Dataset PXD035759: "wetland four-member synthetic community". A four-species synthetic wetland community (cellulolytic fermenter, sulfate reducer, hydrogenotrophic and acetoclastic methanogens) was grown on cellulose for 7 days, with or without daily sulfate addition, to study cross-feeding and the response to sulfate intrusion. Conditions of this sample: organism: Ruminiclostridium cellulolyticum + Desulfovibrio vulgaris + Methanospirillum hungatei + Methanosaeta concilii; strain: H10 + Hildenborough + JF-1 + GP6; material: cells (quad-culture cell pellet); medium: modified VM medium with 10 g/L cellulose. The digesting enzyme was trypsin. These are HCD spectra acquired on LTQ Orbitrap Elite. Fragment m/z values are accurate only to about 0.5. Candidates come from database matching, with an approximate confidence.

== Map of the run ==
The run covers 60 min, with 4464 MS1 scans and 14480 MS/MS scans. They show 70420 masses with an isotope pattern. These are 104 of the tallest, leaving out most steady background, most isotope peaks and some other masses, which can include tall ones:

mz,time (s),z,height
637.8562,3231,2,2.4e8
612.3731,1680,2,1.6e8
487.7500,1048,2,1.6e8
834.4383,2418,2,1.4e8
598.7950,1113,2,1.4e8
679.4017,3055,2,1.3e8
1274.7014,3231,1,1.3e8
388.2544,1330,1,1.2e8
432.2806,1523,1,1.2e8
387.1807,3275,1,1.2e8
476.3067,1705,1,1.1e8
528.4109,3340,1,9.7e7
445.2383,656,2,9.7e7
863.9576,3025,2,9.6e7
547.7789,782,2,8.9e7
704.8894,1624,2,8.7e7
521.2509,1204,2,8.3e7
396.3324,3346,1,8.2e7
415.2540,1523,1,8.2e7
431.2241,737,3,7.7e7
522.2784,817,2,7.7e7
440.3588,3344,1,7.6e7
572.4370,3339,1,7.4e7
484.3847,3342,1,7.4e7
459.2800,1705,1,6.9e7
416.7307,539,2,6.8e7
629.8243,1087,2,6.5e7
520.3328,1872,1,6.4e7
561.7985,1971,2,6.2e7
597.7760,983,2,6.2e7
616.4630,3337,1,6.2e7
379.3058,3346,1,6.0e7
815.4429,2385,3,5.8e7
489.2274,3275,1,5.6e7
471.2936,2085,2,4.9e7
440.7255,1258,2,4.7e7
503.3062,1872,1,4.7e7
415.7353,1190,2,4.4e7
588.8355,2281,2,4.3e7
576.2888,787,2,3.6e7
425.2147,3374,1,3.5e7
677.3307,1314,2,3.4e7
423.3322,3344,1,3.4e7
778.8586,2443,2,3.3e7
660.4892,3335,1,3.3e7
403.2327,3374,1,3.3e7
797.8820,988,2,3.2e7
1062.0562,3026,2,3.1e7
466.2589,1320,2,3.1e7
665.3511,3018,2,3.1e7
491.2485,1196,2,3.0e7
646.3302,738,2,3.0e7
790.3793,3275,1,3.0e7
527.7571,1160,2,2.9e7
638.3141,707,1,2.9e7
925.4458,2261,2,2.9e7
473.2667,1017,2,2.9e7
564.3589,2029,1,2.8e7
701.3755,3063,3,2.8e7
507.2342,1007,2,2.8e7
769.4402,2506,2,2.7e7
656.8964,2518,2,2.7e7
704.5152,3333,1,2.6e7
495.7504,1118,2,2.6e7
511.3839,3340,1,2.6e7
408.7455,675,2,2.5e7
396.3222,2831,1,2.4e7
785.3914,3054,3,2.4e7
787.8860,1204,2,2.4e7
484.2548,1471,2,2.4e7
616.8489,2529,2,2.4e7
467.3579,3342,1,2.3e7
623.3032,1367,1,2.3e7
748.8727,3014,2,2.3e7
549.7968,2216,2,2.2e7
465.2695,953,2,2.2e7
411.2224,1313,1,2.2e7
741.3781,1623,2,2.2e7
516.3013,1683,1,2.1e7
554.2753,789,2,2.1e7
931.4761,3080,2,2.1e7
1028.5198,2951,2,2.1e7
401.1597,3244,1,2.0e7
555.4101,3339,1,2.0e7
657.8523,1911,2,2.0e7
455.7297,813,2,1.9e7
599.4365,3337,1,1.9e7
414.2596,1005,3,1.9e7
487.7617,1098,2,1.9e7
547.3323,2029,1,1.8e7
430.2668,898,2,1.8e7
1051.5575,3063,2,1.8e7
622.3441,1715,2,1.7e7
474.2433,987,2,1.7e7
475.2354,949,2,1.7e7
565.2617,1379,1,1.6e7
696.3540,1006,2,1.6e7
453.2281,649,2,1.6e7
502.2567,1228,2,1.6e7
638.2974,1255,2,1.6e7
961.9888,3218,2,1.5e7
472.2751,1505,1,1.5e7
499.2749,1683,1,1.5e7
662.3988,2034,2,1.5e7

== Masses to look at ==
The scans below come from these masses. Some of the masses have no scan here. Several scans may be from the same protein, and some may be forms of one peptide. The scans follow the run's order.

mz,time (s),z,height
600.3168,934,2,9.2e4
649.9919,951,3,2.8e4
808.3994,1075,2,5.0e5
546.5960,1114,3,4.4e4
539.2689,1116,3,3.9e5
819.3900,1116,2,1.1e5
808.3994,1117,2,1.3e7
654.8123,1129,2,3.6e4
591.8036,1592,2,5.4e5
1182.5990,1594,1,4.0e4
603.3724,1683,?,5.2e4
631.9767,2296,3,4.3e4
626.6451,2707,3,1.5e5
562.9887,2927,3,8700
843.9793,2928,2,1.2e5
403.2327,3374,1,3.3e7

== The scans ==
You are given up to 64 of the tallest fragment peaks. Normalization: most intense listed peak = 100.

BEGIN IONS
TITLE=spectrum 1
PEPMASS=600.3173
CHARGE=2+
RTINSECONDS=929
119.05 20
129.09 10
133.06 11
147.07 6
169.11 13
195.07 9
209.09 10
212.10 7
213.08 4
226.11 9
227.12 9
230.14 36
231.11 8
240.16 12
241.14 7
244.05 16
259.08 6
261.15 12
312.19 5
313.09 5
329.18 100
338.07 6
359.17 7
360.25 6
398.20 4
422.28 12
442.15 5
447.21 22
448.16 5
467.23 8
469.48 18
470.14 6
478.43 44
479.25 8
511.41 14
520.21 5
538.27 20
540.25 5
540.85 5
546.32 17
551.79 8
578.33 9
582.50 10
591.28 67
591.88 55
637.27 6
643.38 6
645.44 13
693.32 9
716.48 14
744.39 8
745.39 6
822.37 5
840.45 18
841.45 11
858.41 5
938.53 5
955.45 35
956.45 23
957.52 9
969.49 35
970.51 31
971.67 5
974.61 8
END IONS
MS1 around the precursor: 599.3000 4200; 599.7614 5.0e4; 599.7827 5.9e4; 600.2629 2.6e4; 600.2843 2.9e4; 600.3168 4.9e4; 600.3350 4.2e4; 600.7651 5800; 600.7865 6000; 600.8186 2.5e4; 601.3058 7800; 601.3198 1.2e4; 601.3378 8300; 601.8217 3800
Interpreted peaks:
y1+	147.07
y2+	261.15
y3+	360.25
y4+	447.21
y5+	546.32
y6+	645.44
y7+	716.48
y9+	974.61
b2+	226.11
b8+	840.45
y1-H2O+	129.09
y2-NH3+	244.05
b2-NH3+	209.09
b3-NH3+	338.07
b4-NH3+	467.23
b5-NH3+	538.27
b6-NH3+	637.27
b8-H2O+	822.37
precursor-H2O++	591.28
y4+ M+1	448.16
b8+ M+1	841.45
Shortlist: {"QPEEAVVSVNK": "near certain, 99%"}
From: Translation initiation factor IF-2 (infB, B8I6E7)

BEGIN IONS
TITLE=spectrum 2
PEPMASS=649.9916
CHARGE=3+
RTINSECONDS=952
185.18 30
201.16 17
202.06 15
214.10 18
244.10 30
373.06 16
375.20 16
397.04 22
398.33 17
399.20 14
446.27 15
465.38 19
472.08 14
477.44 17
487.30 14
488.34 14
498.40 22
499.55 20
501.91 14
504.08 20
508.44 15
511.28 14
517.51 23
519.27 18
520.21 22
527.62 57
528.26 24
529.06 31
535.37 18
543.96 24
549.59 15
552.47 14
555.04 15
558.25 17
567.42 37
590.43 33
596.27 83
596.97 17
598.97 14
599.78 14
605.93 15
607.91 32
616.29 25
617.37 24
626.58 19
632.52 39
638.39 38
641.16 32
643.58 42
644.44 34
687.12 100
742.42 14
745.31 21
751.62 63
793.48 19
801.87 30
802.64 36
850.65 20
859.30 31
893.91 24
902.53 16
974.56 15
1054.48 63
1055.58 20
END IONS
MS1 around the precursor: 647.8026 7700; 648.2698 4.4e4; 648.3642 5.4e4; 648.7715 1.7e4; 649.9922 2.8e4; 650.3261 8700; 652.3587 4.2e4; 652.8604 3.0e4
Interpreted peaks:
y3+	375.20
y4+	446.27
y6+	616.29
y8+	859.30
y9++	487.30
y10++	543.96
y11++	607.91
y12++	643.58
y13++	687.12
y15++	801.87
y17++	902.53
b10++	488.34
b3-H2O+	214.10
b6-H2O+	558.25
y14++ or b15++	751.62
Shortlist: {"GSSNTESAQLNN(deam)KVAAVEK": "toss-up, 50%", "GSSNTESAQLN(deam)NKVAAVEK": "toss-up, 40%"}
Localization is not certain.
From: Translation initiation factor IF-2 (infB, B8I6E7)

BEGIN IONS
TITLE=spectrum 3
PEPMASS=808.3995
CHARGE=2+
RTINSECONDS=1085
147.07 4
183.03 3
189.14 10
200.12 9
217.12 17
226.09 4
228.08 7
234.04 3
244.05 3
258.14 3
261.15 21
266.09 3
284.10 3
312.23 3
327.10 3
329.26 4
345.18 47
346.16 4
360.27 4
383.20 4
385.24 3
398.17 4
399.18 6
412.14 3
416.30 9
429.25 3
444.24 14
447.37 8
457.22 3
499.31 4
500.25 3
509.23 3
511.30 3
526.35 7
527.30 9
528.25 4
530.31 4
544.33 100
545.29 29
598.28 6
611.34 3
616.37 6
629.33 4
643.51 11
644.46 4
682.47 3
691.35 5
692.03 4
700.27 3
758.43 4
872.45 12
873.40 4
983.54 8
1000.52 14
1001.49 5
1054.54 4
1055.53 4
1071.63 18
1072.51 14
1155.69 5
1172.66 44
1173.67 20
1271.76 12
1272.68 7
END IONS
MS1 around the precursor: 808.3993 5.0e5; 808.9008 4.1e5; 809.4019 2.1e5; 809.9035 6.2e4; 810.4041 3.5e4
Interpreted peaks:
y1+	147.07
y2+	261.15
y3+	360.27
y4+	447.37
y5+	544.33
y6+	643.51
y7+	758.43
y8+	872.45
y9+	1000.52
y10+	1071.63
y11+	1172.66
y12+	1271.76
b2+	217.12
b3+	345.18
b4+	444.24
b5+	545.29
b6+	616.37
y4-H2O+	429.25
y5-H2O+	526.35
y9-NH3+	983.54
y11-NH3+	1155.69
b2-NH3+	200.12
b3-H2O+	327.10
b6-H2O+	598.28
b10-NH3+	1055.53
a2+	189.14
a4+	416.30
b5-H2O+ or y5-NH3+	527.30
y6+ M+1	644.46
y8+ M+1	873.40
y9+ M+1	1001.49
y11+ M+1	1173.67
y12+ M+1	1272.68
Shortlist: {"SEQVTAQNDVPSVNK": "near certain, 99%"}
From: Translation initiation factor IF-2 (infB, B8I6E7)

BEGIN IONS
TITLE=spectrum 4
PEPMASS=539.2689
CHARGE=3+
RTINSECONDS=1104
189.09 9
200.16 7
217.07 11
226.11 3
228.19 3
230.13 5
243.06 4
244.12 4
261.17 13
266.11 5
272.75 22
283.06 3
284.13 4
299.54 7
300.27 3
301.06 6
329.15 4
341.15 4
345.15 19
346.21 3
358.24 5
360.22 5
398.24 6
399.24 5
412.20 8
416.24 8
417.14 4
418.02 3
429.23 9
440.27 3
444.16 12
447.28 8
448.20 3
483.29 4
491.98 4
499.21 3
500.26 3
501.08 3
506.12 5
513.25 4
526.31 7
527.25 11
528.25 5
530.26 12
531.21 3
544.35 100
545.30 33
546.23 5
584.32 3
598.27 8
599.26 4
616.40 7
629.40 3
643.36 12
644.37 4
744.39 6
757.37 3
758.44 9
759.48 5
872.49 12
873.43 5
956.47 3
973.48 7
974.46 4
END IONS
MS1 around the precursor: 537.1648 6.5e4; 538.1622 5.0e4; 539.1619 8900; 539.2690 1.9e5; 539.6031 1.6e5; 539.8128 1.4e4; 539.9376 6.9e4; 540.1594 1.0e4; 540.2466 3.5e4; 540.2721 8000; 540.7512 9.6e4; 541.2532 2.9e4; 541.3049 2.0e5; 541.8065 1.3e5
Same neutral mass as scan 3, at another charge and at about the same time. Shared peaks include that scan's b6+, y2+, y3+, y4+, y5+, y6+, y7+ and y8+.
Interpreted peaks:
y2+	261.17
y3+	360.22
y4+	447.28
y5+	544.35
y5++	272.75
y6+	643.36
y7+	758.44
y8+	872.49
b2+	217.07
b3+	345.15
b4+	444.16
b6+	616.40
b7+	744.39
b9+	973.48
y2-NH3+	244.12
y4-H2O+	429.23
y5-H2O+	526.31
b6-H2O+	598.27
a2+	189.09
a4+	416.24
y4+ M+1	448.20
y6+ M+1	644.37
y7+ M+1	759.48
y8+ M+1	873.43
b9+ M+1	974.46
Shortlist: {"SEQVTAQNDVPSVNK": "near certain, 99%"}
From: Translation initiation factor IF-2 (infB, B8I6E7)

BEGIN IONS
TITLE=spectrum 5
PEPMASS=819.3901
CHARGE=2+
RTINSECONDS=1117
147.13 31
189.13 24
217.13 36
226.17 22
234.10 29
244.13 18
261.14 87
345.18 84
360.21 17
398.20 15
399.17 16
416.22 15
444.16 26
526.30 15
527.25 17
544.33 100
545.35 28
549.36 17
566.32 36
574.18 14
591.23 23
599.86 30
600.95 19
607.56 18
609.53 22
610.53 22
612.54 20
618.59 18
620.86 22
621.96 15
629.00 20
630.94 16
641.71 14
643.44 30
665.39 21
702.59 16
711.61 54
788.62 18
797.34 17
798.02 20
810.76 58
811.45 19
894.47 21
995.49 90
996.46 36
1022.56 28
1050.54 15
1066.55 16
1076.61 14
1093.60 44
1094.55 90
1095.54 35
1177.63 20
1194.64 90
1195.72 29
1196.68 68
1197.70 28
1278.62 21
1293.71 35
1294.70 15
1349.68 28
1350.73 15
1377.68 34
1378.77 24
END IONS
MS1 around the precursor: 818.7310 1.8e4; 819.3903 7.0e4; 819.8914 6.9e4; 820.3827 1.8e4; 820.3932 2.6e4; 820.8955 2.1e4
Compared with scan 4, this peptide measures about 21.98 Da heavier. Shared peaks include scan 4's b2+, b3+, b4+, y2+, y3+, y5+ and y6+. Shifted by that mass: that scan's b9+ to 995.49, y8+ to 894.47.
Interpreted peaks:
y1+	147.13
y2+	261.14
y3+	360.21
y5+	544.33
y6+	643.44
y8+	894.47
y9+	1022.56
y10+	1093.60
y11+	1194.64
y12+	1293.71
y13++	711.61
b2+	217.13
b3+	345.18
b4+	444.16
b5+	545.35
b9+	995.49
b10+	1094.55
b12+	1278.62
b13+	1377.68
y2-NH3+	244.13
y5-H2O+	526.30
y11-NH3+	1177.63
y13-H2O++	702.59
a2+	189.13
a4+	416.22
a10+	1066.55
a13+	1349.68
b5-H2O+ or y5-NH3+	527.25
b10-H2O+ or y10-NH3+	1076.61
precursor-H2O++	810.76
b9+ M+1	996.46
b10+ M+1	1095.54
y11+ M+1	1195.72
y12+ M+1	1294.70
b13+ M+1	1378.77
Shortlist: {"SEQVTAQNDVPSVNK, carrying a sodium ion in place of a proton (+21.982 Da) at an undetermined site": "very likely, 90%"}
From: Translation initiation factor IF-2 (infB, B8I6E7)

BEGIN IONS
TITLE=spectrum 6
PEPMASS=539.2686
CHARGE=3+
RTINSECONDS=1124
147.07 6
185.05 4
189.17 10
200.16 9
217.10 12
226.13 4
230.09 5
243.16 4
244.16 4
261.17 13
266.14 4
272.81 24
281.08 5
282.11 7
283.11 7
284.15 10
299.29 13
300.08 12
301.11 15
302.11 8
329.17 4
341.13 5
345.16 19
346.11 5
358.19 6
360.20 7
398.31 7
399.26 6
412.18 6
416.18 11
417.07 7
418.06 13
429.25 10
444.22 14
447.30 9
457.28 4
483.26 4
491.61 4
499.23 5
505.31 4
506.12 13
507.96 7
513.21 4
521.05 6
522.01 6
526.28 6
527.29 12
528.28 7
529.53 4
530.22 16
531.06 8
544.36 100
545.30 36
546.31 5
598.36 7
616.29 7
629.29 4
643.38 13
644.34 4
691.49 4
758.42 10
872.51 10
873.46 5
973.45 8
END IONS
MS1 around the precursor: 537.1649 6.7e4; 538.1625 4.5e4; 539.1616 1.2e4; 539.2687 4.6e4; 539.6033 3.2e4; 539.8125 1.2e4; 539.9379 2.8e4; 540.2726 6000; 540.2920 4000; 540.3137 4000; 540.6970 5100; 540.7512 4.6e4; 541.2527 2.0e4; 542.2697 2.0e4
Same neutral mass as scan 3, in a different charge state. Recurring here: scan 3's y1+, y2+, y3+, y4+, y5+, y6+, y7+ and y8+.
Interpreted peaks:
y1+	147.07
y2+	261.17
y3+	360.20
y4+	447.30
y5+	544.36
y5++	272.81
y6+	643.38
y7+	758.42
y8+	872.51
b2+	217.10
b3+	345.16
b4+	444.22
b6+	616.29
b9+	973.45
y2-H2O+	243.16
y2-NH3+	244.16
y4-H2O+	429.25
y5-H2O+	526.28
b6-H2O+	598.36
a2+	189.17
y6+ M+1	644.34
y8+ M+1	873.46
Shortlist: {"SEQVTAQNDVPSVNK": "near certain, 99%"}
From: Translation initiation factor IF-2 (infB, B8I6E7)

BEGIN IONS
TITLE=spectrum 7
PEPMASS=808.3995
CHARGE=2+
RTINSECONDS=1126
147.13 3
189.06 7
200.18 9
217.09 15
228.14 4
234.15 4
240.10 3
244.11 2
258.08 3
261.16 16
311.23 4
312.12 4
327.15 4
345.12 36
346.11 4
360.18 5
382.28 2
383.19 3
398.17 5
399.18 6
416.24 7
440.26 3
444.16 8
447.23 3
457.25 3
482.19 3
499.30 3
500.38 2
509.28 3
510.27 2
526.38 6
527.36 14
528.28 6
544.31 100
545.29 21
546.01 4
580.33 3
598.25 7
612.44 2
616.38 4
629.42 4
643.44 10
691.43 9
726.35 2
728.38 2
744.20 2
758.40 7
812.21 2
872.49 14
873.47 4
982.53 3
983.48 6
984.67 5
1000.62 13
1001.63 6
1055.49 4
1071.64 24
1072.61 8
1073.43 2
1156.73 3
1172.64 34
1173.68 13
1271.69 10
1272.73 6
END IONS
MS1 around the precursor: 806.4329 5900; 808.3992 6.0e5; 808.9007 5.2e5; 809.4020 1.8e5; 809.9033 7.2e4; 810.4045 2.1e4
The same precursor as scan 3. Shared peaks include that scan's y5+, y6+, y7+, y8+, y9+, y10+, y11+ and y12+.
Interpreted peaks:
y1+	147.13
y2+	261.16
y3+	360.18
y4+	447.23
y5+	544.31
y6+	643.44
y7+	758.40
y8+	872.49
y9+	1000.62
y10+	1071.64
y11+	1172.64
y12+	1271.69
b2+	217.09
b3+	345.12
b4+	444.16
b5+	545.29
b6+	616.38
y2-NH3+	244.11
y5-H2O+	526.38
y9-H2O+	982.53
y9-NH3+	983.48
y13-H2O++	691.43
b3-H2O+	327.15
b6-H2O+	598.25
b7-H2O+	726.35
b10-NH3+	1055.49
a2+	189.06
a4+	416.24
y8+ M+1	873.47
y9-NH3+ M+1	984.67
y9+ M+1	1001.63
y11+ M+1	1173.68
y12+ M+1	1272.73
Shortlist: {"SEQVTAQNDVPSVNK": "near certain, 99%"}
From: Translation initiation factor IF-2 (infB, B8I6E7)

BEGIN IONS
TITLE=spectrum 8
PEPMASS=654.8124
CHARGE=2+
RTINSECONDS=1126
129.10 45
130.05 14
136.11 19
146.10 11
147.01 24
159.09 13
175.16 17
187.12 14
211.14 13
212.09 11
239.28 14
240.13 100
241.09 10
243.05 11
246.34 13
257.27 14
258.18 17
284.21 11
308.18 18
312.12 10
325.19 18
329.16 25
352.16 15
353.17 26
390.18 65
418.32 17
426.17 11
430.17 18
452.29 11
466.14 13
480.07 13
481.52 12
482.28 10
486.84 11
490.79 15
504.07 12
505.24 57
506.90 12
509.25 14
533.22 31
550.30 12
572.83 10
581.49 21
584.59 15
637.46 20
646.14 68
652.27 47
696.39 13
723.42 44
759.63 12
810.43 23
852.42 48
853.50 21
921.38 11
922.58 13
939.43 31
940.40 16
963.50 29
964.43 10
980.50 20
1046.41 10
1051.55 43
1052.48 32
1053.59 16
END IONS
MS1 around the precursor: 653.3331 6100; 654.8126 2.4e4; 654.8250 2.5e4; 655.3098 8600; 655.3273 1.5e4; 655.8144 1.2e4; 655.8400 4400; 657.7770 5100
Interpreted peaks:
y1+	175.16
y3+	390.18
y4+	505.24
y5+	652.27
y6+	723.42
y7+	852.42
y8+	980.50
y8++	490.79
y9+	1051.55
b2+	159.09
b3+	258.18
b4+	329.16
b3-H2O+	240.13
precursor-H2O++	646.14
y7+ M+1	853.50
y9+ M+1	1052.48
Shortlist: {"ASVAQEAFDSQR": "near certain, 99%"}
From: Translation initiation factor IF-2 (infB, B8I6E7)

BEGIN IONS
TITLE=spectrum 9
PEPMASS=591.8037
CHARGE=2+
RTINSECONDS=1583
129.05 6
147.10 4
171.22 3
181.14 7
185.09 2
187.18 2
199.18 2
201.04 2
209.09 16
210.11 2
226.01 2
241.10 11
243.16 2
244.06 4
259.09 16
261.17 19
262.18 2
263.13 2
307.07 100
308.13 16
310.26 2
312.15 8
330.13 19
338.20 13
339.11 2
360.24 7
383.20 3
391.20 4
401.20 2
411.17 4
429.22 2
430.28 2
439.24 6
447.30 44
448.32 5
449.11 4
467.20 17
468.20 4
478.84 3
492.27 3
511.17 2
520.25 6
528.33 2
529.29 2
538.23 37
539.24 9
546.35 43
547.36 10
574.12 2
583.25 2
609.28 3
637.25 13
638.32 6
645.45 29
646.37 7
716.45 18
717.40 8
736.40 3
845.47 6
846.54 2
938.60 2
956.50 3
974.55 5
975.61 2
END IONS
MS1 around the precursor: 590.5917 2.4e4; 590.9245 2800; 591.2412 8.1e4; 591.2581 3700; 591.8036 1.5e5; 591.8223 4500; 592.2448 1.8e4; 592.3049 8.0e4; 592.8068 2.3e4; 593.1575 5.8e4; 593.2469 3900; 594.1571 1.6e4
Compared with scan 1, the neutral mass is about 17.03 Da lighter. The peaks in common include scan 1's y1+, y2+, y3+, y4+, y5+, y6+, y7+ and y9+. Moved by the same mass: scan 1's b2+ to 209.09.
Interpreted peaks:
y1+	147.10
y2+	261.17
y3+	360.24
y4+	447.30
y5+	546.35
y6+	645.45
y7+	716.45
y8+	845.47
y9+	974.55
b2+	209.09
b3+	338.20
b4+	467.20
b5+	538.23
b6+	637.25
b7+	736.40
y1-H2O+	129.05
y2-H2O+	243.16
y2-NH3+	244.06
y4-H2O+	429.22
y4-NH3+	430.28
y5-H2O+	528.33
y5-NH3+	529.29
y9-H2O+	956.50
b5-H2O+	520.25
a2+	181.14
a4+	439.24
a6+	609.28
y4+ M+1	448.32
b4+ M+1	468.20
b5+ M+1	539.24
y5+ M+1	547.36
b6+ M+1	638.32
y6+ M+1	646.37
y7+ M+1	717.40
y8+ M+1	846.54
y9+ M+1	975.61
Shortlist: {"(pyro)-QPEEAVVSVNK": "near certain, 99%"}
From: Translation initiation factor IF-2 (infB, B8I6E7)

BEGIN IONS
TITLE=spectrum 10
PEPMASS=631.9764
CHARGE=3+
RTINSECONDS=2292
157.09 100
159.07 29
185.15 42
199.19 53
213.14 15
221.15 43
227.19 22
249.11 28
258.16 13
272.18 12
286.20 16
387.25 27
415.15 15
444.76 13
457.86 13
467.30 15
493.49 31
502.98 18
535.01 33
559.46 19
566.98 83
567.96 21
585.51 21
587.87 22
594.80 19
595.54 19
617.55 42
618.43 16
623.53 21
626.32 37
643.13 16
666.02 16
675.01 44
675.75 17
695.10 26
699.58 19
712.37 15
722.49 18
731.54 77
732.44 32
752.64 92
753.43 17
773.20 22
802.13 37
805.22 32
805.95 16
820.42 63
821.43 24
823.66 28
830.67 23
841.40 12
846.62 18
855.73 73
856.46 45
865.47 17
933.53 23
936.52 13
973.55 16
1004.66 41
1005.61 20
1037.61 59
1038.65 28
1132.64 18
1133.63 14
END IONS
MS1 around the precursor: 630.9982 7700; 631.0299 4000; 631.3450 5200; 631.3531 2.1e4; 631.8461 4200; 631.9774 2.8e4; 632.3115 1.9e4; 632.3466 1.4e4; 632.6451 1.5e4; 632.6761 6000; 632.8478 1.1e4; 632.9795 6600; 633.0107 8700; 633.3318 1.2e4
Interpreted peaks:
y6+	712.37
y7+	841.40
y10+	1132.64
y10++	566.98
y11++	617.55
y12++	675.01
y13++	731.54
y14++	805.22
y15++	855.73
b2+	185.15
b3+	286.20
y13-H2O++	722.49
b4-H2O+	415.15
a3+	258.16
a2+ or y1-H2O+	157.09
precursor-H2O+++	626.32
y10+ M+1	1133.63
Shortlist: {"AITFLDTPGHEAFTAM(ox)R": "near certain, 99%"}
From: Translation initiation factor IF-2 (infB, B8I6E7)

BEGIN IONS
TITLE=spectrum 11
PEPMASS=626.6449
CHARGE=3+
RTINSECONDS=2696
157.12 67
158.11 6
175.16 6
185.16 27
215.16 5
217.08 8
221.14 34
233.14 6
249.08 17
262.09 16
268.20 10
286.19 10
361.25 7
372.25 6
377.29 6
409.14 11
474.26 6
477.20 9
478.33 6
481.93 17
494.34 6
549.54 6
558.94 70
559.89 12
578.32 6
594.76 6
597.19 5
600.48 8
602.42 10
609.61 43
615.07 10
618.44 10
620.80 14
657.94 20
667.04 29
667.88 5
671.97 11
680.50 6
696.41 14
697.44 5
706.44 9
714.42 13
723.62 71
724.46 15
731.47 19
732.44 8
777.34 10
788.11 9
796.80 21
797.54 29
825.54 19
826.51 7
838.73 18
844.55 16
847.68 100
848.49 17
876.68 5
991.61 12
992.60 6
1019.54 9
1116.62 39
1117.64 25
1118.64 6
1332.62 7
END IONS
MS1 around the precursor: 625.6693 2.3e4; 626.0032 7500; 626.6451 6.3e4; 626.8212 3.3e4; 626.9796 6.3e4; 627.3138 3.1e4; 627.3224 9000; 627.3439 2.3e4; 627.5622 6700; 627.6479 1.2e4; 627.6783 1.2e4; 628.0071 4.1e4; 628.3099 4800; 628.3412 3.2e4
Compared with scan 10, this peptide measures about 15.99 Da lighter. Shared peaks include that scan's b2+ and b3+. Moved by the same mass, divided by the ion's charge: scan 10's y6+ to 696.41, y7+ to 825.54, y10+ to 1116.62, y10++ to 558.94, y11++ to 609.61.
Interpreted peaks:
y1+	175.16
y3+	377.29
y6+	696.41
y7+	825.54
y8++	481.93
y9+	1019.54
y10+	1116.62
y10++	558.94
y11++	609.61
y12+	1332.62
y12++	667.04
y13++	723.62
y14++	796.80
y15++	847.68
b2+	185.16
b3+	286.19
y11-H2O++	600.48
y12-H2O++	657.94
y13-H2O++	714.42
y14-H2O++	788.11
b3-H2O+	268.20
b12-H2O++	618.44
a2+ or y1-H2O+	157.12
precursor-H2O+++	620.80
y6+ M+1	697.44
y7+ M+1	826.51
y10+ M+1	1117.64
Shortlist: {"AITFLDTPGHEAFTAMR": "near certain, 99%"}
From: Translation initiation factor IF-2 (infB, B8I6E7)

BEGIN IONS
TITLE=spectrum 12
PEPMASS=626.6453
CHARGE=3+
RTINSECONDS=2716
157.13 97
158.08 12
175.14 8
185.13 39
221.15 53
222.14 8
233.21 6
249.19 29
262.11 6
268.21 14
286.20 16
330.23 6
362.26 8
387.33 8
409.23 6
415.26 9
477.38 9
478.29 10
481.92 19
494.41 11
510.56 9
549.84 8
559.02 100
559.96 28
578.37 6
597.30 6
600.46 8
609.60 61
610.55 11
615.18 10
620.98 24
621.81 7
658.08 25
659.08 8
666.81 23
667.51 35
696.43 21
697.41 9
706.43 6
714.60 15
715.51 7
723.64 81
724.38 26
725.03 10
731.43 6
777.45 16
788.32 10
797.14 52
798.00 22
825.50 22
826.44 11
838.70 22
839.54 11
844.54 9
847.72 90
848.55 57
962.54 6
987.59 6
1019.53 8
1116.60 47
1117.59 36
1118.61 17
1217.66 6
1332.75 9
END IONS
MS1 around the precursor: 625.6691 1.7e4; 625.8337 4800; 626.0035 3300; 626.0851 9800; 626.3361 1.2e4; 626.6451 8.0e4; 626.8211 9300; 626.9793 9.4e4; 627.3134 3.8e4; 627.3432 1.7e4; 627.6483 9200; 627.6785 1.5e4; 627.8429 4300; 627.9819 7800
Same precursor as scan 11 and at about the same time. The peaks in common include that scan's y10+, y10++, y11++, y12+, y12++, y13++, y14++ and y15++.
Interpreted peaks:
y1+	175.14
y4+	478.29
y6+	696.43
y7+	825.50
y8+	962.54
y8++	481.92
y9+	1019.53
y9++	510.56
y10+	1116.60
y10++	559.02
y11+	1217.66
y11++	609.60
y12+	1332.75
y12++	666.81
y13++	723.64
y14++	797.14
y15++	847.72
b2+	185.13
b3+	286.20
y10-H2O++	549.84
y11-H2O++	600.46
y12-H2O++	658.08
y13-H2O++	714.60
y15-H2O++	838.70
b3-H2O+	268.21
b4-H2O+	415.26
a2+ or y1-H2O+	157.13
precursor-H2O+++	620.98
y6+ M+1	697.41
y7+ M+1	826.44
y10+ M+1	1117.59
Shortlist: {"AITFLDTPGHEAFTAMR": "near certain, 99%"}
From: Translation initiation factor IF-2 (infB, B8I6E7)

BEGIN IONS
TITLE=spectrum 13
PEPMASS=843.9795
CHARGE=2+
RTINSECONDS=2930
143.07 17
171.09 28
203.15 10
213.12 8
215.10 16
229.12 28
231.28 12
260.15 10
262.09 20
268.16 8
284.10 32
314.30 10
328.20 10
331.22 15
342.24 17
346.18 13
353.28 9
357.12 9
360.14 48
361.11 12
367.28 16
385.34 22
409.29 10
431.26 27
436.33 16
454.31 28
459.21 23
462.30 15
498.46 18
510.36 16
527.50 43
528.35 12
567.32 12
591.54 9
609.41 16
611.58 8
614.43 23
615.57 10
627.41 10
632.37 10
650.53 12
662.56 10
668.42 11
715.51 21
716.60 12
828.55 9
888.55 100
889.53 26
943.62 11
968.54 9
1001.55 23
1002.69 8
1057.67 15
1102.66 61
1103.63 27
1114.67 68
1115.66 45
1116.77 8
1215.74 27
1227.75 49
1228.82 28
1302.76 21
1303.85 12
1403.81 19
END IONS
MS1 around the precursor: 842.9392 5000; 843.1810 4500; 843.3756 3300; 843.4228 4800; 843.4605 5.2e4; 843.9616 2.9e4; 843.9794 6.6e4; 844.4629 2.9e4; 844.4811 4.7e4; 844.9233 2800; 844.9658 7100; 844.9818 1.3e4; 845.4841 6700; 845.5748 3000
Interpreted peaks:
y2+	262.09
y4+	462.30
y6+	662.56
y8+	888.55
y9+	1001.55
y10+	1102.66
y11+	1215.74
y12+	1302.76
y13+	1403.81
b2+	171.09
b3+	284.10
b4+	385.34
b4-H2O+	367.28
b5-H2O+	454.31
b6-H2O+	567.32
b7-H2O+	668.42
a2+	143.07
y8+ M+1	889.53
y9+ M+1	1002.69
y10+ M+1	1103.63
y12+ M+1	1303.85
Shortlist: {"AVLTSITIPESLTVKD": "near certain, 99%"}
From: Translation initiation factor IF-2 (infB, B8I6E7)

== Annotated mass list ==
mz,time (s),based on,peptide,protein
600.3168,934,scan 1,QPEEAVVSVNK,infB
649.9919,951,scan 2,GSSNTESAQLNN(deam)KVAAVEK (site uncertain),infB
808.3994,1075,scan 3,SEQVTAQNDVPSVNK,infB
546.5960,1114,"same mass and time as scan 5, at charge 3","SEQVTAQNDVPSVNK and a sodium ion in place of a proton (+21.982 Da), position not fixed by the fragments",infB
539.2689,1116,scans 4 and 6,SEQVTAQNDVPSVNK,infB
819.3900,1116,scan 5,SEQVTAQNDVPSVNK with a sodium ion in place of a proton (+21.982 Da); the site is not settled,infB
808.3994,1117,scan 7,SEQVTAQNDVPSVNK,infB
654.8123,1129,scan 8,ASVAQEAFDSQR,infB
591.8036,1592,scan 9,(pyro)-QPEEAVVSVNK,infB
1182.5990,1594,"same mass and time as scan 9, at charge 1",(pyro)-QPEEAVVSVNK,infB
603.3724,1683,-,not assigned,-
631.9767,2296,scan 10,AITFLDTPGHEAFTAM(ox)R,infB
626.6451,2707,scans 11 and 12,AITFLDTPGHEAFTAMR,infB
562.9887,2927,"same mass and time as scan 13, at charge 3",AVLTSITIPESLTVKD,infB
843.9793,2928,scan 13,AVLTSITIPESLTVKD,infB
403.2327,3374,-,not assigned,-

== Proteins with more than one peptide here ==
- Scans 1, 2, 3, 4, 5, 6, 7, 8, 9, 10, 11, 12 and 13: 6 peptides of Translation initiation factor IF-2 (infB, B8I6E7). These scans cover residues 213-231, 261-271, 277-291, 477-488, 577-592 and 713-729 of its 1161 residues.